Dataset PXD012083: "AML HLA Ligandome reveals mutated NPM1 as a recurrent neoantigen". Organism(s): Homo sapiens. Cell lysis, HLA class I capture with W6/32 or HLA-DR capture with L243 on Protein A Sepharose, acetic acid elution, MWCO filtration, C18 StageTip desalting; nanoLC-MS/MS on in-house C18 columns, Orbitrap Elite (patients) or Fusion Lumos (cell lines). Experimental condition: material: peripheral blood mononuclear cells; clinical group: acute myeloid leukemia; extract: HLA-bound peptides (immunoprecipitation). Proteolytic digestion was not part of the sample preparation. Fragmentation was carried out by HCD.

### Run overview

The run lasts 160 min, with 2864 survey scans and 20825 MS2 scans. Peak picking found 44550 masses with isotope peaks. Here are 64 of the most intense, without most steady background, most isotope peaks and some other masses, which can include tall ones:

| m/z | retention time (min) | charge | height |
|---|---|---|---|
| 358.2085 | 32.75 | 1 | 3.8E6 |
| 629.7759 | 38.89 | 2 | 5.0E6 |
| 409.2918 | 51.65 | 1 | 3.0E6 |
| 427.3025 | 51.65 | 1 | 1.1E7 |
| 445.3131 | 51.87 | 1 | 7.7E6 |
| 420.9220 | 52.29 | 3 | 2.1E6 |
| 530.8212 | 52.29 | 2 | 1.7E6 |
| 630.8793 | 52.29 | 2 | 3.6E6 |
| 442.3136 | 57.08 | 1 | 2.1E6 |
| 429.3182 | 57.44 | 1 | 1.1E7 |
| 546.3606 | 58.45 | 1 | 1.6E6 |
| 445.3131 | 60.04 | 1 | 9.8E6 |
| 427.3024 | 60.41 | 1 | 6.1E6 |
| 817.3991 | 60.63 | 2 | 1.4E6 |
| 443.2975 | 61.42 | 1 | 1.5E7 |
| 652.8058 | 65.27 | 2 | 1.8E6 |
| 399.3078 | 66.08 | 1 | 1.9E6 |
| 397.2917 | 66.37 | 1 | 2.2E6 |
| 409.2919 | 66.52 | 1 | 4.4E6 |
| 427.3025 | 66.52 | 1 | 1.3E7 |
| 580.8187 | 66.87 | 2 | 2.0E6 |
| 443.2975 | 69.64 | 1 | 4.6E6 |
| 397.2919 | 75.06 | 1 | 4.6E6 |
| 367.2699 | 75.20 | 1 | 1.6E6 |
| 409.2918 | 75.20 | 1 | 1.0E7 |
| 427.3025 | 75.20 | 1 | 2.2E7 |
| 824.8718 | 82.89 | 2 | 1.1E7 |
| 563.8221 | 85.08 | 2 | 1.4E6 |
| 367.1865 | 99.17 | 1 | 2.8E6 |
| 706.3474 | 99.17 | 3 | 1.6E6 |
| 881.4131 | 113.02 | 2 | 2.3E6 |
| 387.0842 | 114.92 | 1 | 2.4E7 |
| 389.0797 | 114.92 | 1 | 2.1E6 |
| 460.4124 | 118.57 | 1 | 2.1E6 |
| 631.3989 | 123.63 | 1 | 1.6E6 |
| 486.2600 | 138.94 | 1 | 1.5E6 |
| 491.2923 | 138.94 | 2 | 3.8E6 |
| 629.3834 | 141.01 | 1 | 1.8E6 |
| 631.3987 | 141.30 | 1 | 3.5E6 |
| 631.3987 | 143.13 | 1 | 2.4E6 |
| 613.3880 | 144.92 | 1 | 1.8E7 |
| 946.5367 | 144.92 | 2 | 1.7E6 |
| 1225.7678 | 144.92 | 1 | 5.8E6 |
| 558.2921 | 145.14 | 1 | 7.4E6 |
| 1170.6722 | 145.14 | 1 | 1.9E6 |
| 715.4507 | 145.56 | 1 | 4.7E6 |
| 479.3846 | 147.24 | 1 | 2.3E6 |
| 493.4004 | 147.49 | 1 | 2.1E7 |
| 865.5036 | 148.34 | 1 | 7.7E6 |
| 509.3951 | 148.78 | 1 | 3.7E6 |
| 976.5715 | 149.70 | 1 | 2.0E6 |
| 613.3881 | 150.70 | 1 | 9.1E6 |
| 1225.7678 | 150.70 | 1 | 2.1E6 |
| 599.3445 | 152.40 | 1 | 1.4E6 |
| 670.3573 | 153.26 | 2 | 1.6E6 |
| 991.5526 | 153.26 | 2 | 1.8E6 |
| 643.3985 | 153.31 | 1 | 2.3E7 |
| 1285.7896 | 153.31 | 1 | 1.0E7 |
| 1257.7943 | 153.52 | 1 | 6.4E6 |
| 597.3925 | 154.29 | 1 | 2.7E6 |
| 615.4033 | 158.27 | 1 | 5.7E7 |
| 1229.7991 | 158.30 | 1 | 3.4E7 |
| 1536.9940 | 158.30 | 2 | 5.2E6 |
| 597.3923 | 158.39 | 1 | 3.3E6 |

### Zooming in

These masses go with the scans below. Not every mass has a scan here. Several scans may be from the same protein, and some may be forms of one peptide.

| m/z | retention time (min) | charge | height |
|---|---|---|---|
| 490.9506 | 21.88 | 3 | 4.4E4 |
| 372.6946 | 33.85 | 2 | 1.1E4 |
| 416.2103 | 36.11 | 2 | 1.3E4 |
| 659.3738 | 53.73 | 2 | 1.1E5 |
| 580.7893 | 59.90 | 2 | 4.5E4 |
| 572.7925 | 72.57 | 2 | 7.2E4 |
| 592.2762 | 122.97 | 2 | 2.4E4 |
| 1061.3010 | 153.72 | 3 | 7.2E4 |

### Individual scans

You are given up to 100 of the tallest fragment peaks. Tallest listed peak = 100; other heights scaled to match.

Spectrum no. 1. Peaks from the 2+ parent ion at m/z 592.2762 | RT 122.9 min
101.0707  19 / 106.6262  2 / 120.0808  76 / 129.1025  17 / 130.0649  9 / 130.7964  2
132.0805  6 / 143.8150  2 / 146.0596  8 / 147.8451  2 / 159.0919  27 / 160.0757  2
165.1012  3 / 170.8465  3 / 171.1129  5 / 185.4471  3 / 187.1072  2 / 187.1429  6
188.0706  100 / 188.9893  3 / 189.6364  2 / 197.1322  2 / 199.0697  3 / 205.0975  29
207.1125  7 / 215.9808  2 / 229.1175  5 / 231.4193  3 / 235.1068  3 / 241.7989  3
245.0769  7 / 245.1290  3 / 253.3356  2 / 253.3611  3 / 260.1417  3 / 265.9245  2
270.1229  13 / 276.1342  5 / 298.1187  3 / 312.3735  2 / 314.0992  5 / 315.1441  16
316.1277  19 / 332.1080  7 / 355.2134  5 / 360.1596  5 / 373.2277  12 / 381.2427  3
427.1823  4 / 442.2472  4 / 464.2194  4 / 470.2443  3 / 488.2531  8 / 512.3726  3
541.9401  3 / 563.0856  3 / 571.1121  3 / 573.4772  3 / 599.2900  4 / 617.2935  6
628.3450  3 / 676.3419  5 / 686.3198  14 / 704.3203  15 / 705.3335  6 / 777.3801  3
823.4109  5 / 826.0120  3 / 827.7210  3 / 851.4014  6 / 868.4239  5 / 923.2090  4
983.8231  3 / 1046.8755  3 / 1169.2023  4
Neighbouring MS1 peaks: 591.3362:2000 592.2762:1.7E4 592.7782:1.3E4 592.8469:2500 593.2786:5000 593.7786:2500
Suggested sequence: KMLDESFQW - almost certain
From: Motile sperm domain-containing protein 2 (MOSPD2, Q8NHP6)
Fragment ions:
- 101.07: Q immonium
- 120.08: F immonium
- 159.09: W immonium
- 205.10: y1
- 260.14: b2
- 314.10: int(DES-H2O)
- 315.14: y2-H2O
- 316.13: y2-NH3
- 332.11: int(DES)
- 355.21: b3-H2O
- 360.16: int(MLD)
- 373.23: b3
- 470.24: b4-H2O
- 488.25: b4
- 599.29: b5-H2O
- 617.29: b5
- 686.32: b6-H2O
- 704.32: b6
- 851.40: b7

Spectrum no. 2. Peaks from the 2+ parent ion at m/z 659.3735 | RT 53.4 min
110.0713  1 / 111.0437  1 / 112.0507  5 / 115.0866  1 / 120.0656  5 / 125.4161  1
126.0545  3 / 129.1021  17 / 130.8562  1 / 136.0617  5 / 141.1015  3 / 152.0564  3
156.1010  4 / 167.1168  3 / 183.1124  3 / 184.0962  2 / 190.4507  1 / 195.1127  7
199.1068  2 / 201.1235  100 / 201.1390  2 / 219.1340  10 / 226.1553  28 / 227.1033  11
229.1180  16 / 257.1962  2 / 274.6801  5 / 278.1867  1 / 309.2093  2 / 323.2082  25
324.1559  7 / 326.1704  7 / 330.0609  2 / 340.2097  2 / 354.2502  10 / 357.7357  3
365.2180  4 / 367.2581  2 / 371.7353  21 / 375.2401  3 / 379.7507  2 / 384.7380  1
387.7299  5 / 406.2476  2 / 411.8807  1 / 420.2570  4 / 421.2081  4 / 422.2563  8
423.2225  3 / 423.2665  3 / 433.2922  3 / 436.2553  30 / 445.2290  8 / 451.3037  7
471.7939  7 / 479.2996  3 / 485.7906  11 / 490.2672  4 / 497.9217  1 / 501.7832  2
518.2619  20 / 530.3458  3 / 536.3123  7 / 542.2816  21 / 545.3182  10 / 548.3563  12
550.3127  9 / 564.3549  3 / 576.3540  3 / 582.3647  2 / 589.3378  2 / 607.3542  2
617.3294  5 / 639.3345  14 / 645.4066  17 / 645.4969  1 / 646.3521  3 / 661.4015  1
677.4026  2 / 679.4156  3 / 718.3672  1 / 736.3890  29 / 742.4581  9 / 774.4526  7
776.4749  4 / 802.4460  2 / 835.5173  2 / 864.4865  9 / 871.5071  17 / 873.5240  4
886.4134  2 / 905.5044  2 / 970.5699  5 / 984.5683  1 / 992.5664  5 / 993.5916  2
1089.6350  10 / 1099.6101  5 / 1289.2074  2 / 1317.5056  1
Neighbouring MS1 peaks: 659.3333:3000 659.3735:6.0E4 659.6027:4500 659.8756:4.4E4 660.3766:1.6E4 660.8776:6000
Suggested sequence: DLPKKPPPPEVT - almost certain
From: PML-RARA-regulated adapter molecule 1 (PRAM1, Q96QH2)
Fragment ions:
- 120.07: y1
- 167.12: int(PP-CO)
- 195.11: int(PP)
- 199.11: int(PE-CO)
- 201.12: a2
- 219.13: y2
- 226.16: int(PK)
- 227.10: int(PE)
- 229.12: b2
- 257.20: int(KK)
- 323.21: int(KPP)
- 324.16: int(PPE)
- 326.17: b3
- 340.21: b6++
- 354.25: int(PKK)
- 421.21: int(PPPE)
- 423.22: int(PPEV)
- 436.26: b4-H2O
- 445.23: y4
- 451.30: int(PKKP)
- 485.79: b9++
- 518.26: int(PPPPE)
- 536.31: y10-H2O++
- 542.28: y5
- 545.32: y10++
- 548.36: int(PKKPP)
- 550.31: b10++
- 564.35: b5-H2O
- 582.36: b5
- 617.33: int(PPPPEV)
- 639.33: y6
- 645.41: int(PKKPPP)
- 661.40: b6-H2O
- 679.42: b6
- 718.37: y7-H2O
- 736.39: y7
- 776.47: b7
- 864.49: y8
- 873.52: b8
- 970.57: b9
- 992.57: y9
- 1089.64: y10
- 1099.61: b10

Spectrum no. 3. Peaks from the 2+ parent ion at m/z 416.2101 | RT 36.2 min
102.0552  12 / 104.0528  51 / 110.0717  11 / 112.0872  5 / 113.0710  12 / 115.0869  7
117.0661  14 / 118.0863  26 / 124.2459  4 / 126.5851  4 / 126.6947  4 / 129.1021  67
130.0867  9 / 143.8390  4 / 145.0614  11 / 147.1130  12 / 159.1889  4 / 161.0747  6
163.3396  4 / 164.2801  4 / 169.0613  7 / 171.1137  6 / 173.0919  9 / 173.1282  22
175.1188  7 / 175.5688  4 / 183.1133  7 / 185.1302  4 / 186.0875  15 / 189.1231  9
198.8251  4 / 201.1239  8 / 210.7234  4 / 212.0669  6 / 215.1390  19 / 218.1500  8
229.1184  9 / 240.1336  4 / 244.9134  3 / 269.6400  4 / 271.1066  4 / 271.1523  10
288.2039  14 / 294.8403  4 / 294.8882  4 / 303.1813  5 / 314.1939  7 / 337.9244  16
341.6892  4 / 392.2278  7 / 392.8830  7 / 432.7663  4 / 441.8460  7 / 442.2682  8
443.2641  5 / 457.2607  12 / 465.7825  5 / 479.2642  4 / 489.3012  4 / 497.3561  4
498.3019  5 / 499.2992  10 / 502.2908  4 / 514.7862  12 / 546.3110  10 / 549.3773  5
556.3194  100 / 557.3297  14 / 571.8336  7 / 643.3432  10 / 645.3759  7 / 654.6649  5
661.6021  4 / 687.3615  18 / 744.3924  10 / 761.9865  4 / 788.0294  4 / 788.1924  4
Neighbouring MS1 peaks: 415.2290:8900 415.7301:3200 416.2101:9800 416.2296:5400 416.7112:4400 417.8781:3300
Suggested sequence: SGMGGRAPV - almost certain
From: RNA-binding motif protein, X chromosome (RBMX, P38159)
Fragment ions:
- 104.05: M immonium
- 112.09: R-NH3 immonium
- 117.07: a2
- 118.09: y1
- 145.06: b2
- 215.14: y2
- 271.15: int(GGR)
- 499.30: y5
- 556.32: y6
- 687.36: y7

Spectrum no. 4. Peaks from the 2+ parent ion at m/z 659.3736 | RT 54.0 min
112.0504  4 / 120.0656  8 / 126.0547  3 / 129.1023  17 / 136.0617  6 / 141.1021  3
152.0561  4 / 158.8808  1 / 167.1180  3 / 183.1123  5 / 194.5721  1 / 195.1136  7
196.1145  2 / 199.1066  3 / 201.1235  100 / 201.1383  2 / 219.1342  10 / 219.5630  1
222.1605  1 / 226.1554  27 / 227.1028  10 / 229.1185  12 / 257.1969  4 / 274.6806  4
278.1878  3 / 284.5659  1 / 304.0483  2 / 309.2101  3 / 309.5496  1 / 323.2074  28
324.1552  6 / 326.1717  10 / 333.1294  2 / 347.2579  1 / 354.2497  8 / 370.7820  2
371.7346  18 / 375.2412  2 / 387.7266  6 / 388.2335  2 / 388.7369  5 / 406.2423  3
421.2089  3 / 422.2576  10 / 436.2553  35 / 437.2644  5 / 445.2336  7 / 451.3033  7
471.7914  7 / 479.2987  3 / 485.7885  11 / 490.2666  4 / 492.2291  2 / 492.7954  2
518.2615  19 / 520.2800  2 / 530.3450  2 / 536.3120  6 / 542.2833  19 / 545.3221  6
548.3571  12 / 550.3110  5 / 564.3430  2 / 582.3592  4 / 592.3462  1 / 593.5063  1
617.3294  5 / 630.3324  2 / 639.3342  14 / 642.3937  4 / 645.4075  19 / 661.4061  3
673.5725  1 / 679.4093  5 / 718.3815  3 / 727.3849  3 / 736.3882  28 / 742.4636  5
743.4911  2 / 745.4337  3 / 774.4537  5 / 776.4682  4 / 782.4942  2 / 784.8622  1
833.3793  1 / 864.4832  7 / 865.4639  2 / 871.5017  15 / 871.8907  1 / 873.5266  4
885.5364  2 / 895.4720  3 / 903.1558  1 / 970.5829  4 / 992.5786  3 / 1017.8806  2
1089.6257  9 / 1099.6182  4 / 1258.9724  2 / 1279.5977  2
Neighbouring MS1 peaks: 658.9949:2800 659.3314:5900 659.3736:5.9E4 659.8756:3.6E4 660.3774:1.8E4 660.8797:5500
The same precursor as scan 2. Shared peaks include scan 2's y4, y5, y6, y7, y8, y9, y10 and y10++.
Suggested sequence: DLPKKPPPPEVT - almost certain
From: PML-RARA-regulated adapter molecule 1 (PRAM1, Q96QH2)
Fragment ions:
- 120.07: y1
- 167.12: int(PP-CO)
- 195.11: int(PP)
- 196.11: int(PP) isotope
- 199.11: int(PE-CO)
- 201.12: a2
- 219.13: y2
- 226.16: int(PK)
- 227.10: int(PE)
- 229.12: b2
- 257.20: int(KK)
- 323.21: int(KPP)
- 324.16: int(PPE)
- 326.17: b3
- 354.25: int(PKK)
- 388.74: b7++
- 421.21: int(PPPE)
- 436.26: b4-H2O
- 437.26: b8++
- 445.23: y4
- 451.30: int(PKKP)
- 485.79: b9++
- 518.26: int(PPPPE)
- 520.28: int(PPPEV)
- 536.31: y10-H2O++
- 542.28: y5
- 545.32: y10++
- 548.36: int(PKKPP)
- 550.31: b10++
- 582.36: b5
- 617.33: int(PPPPEV)
- 639.33: y6
- 645.41: int(PKKPPP)
- 661.41: b6-H2O
- 679.41: b6
- 718.38: y7-H2O
- 736.39: y7
- 776.47: b7
- 864.48: y8
- 873.53: b8
- 992.58: y9
- 1089.63: y10
- 1099.62: b10

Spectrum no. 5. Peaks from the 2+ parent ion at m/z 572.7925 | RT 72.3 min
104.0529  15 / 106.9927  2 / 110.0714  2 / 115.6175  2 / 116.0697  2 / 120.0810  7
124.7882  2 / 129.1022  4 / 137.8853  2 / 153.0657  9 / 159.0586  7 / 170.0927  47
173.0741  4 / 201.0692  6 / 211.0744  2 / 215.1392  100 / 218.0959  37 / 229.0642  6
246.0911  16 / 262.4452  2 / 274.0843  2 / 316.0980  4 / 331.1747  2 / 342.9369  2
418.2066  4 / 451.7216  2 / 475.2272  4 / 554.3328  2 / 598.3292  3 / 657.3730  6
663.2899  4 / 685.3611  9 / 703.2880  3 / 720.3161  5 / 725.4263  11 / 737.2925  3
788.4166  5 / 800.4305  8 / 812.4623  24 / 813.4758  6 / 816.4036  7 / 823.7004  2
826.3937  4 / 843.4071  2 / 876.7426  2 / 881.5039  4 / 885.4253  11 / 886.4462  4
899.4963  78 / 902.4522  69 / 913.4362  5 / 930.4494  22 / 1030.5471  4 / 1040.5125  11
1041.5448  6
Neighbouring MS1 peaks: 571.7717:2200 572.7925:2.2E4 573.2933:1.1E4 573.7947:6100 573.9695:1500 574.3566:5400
Suggested sequence: NMSSSRGPLPV - almost certain
From: RNA-binding motif protein, X chromosome (RBMX, P38159) (or a close relative)
Fragment ions:
- 104.05: M immonium
- 215.14: y2
- 218.10: a2
- 229.06: b2-NH3
- 246.09: b2
- 316.10: b3-NH3
- 331.17: int(SSR)
- 418.21: int(SSSR)
- 663.29: b6
- 703.29: b7-NH3
- 720.32: b7
- 725.43: y7
- 812.46: y8
- 899.50: y9
- 902.45: a9
- 930.45: b9
- 1030.55: y10

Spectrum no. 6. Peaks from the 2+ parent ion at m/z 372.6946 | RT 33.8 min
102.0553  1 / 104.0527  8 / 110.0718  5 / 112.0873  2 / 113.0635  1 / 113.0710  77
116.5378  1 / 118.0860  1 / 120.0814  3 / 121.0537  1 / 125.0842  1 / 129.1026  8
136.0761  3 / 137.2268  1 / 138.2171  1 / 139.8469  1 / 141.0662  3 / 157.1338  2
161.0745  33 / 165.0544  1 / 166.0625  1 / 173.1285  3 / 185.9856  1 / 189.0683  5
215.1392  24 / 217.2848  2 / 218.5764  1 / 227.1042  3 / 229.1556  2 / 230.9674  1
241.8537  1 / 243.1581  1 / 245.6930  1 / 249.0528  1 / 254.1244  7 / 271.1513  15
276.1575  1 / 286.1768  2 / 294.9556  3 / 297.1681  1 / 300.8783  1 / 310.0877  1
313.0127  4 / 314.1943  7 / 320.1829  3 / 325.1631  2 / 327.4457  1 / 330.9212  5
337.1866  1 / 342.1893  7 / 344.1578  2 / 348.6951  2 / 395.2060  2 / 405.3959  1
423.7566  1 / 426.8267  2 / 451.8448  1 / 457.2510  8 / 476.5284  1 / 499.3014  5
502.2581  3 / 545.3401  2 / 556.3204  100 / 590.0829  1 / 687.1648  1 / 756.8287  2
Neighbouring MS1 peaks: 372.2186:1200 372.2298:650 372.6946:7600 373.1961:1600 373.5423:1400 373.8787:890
Against scan 3, the neutral mass is about 87.03 Da lighter. The peaks in common include that scan's y1, y2, y5 and y6.
Suggested sequence: GMGGRAPV - more likely than not
From: RNA-binding motif protein, X chromosome (RBMX, P38159), if the peptide is right
Fragment ions:
- 104.05: M immonium
- 112.09: R-NH3 immonium
- 118.09: y1
- 161.07: a2
- 189.07: b2
- 215.14: y2
- 271.15: int(GGR)
- 286.18: y3
- 342.19: int(GGRA)
- 499.30: y5
- 556.32: y6

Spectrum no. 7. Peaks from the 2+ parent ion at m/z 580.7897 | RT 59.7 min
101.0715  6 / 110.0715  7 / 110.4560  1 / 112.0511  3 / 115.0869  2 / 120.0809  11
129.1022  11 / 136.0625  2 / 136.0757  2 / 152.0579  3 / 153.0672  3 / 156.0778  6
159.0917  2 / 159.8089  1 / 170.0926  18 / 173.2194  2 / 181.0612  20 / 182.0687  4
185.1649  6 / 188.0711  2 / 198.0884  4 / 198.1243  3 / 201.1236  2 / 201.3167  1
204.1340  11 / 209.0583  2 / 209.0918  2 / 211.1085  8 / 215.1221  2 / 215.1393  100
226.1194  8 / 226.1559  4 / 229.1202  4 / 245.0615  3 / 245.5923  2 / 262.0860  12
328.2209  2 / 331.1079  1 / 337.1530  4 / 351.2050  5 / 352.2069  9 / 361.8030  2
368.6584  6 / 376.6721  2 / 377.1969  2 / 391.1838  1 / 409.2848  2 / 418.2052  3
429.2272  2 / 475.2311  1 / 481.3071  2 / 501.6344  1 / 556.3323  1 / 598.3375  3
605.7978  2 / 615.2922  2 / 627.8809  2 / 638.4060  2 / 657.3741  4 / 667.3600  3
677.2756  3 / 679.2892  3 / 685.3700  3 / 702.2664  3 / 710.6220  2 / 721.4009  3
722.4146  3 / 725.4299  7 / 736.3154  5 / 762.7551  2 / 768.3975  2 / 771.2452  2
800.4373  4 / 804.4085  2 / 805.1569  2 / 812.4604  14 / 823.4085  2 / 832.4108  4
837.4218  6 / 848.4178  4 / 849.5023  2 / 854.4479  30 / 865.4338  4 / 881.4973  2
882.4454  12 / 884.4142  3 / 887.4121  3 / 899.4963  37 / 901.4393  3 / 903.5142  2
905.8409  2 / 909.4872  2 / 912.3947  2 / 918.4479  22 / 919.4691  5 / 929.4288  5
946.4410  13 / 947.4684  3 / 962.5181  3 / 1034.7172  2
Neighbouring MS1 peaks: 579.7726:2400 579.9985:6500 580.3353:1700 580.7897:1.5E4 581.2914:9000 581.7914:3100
Against scan 5, the neutral mass is about 15.99 Da heavier. Shared peaks include that scan's y2, y7, y8 and y9. Moved by the same mass: that scan's b2 to 262.09, b6 to 679.29, b7 to 736.32, b9 to 946.44.
Suggested sequence: NM[Oxidation]SSSRGPLPV - almost certain
From: RNA-binding motif protein, X chromosome (RBMX, P38159) (or a close relative)
Fragment ions:
- 198.09: b2-CH4SO
- 215.14: y2
- 245.06: b2-NH3
- 262.09: b2
- 328.22: y3
- 331.11: b3-H2O
- 368.66: b7++
- 418.21: int(SSSR)
- 638.41: y6
- 679.29: b6
- 725.43: y7
- 736.32: b7
- 812.46: y8
- 881.50: y9-H2O
- 882.45: b9-CH4SO
- 899.50: y9
- 918.45: a9
- 929.43: b9-NH3
- 946.44: b9

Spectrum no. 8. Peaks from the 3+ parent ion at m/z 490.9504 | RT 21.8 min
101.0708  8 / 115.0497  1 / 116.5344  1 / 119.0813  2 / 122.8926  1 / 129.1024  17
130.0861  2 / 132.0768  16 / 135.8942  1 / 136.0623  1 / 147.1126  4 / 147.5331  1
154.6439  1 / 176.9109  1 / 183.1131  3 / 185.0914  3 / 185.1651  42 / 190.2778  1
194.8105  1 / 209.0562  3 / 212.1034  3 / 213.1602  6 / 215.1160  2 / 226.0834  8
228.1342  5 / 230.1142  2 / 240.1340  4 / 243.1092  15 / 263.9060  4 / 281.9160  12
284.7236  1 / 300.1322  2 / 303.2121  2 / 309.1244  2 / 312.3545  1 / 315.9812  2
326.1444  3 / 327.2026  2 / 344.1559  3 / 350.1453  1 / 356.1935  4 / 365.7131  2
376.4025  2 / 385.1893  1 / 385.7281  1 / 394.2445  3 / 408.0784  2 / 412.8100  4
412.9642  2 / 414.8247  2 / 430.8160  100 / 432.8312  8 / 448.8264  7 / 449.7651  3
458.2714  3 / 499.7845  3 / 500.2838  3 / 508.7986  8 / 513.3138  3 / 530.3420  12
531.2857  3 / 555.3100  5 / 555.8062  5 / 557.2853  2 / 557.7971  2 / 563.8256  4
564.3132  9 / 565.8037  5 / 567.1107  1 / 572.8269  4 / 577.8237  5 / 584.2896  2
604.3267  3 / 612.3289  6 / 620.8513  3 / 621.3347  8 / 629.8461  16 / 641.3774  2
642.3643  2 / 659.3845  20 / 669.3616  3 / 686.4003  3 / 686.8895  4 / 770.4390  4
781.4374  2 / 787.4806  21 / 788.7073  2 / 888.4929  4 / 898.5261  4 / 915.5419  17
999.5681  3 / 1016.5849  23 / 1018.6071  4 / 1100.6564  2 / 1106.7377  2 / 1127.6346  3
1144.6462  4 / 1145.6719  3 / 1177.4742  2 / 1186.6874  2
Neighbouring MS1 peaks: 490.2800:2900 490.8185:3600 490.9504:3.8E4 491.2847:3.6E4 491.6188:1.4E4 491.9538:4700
Suggested sequence: VINQTQKENLRK - almost certain
From: Large ribosomal subunit protein uL29 (RPL35, P42766)
Fragment ions:
- 101.07: Q immonium
- 129.10: y1-H2O
- 130.09: y1-NH3
- 147.11: y1
- 185.17: a2
- 212.10: int(QT-H2O)
- 213.16: b2
- 215.12: int(NQ-CO)
- 228.13: int(IN)
- 230.11: int(QT)
- 243.11: int(NQ)
- 303.21: y2
- 326.14: int(NQT-H2O)
- 327.20: b3
- 344.16: int(NQT)
- 356.19: int(INQ)
- 385.73: y6-NH3++
- 394.24: y6++
- 449.77: y7-NH3++
- 458.27: y7++
- 499.78: y8-H2O++
- 500.28: y8-NH3++
- 508.80: y8++
- 513.31: y4-NH3
- 530.34: y4
- 563.83: y9-H2O++
- 564.31: y9-NH3++
- 572.83: y9++
- 620.85: y10-H2O++
- 621.33: y10-NH3++
- 629.85: y10++
- 641.38: y5-H2O
- 642.36: y5-NH3
- 659.38: y5
- 686.40: y11++
- 787.48: y6
- 915.54: y7
- 999.57: y8-NH3
- 1016.58: y8
- 1127.63: y9-NH3
- 1144.65: y9

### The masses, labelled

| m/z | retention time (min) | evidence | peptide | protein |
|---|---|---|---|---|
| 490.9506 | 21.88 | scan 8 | VINQTQKENLRK | RPL35 |
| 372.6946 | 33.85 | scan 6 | GMGGRAPV (uncertain) | RBMX, if the peptide is right |
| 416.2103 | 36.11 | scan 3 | SGMGGRAPV | RBMX |
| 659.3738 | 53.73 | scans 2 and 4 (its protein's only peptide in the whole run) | DLPKKPPPPEVT | PRAM1 (rests on one peptide) |
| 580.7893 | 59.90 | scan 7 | NM[Oxidation]SSSRGPLPV | RBMX (or a close relative) |
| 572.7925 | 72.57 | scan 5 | NMSSSRGPLPV | RBMX (or a close relative) |
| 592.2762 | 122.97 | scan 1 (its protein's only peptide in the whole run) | KMLDESFQW | MOSPD2 (rests on one peptide) |
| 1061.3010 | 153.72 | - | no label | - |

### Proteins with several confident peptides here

- Scans 3, 5 and 7: 2 peptides of RNA-binding motif protein, X chromosome (RBMX, P38159). These scans cover residues 139-149 and 175-183 of its 391 residues. 1 of the peptides could also come from a close relative. Scan 6 may belong here too.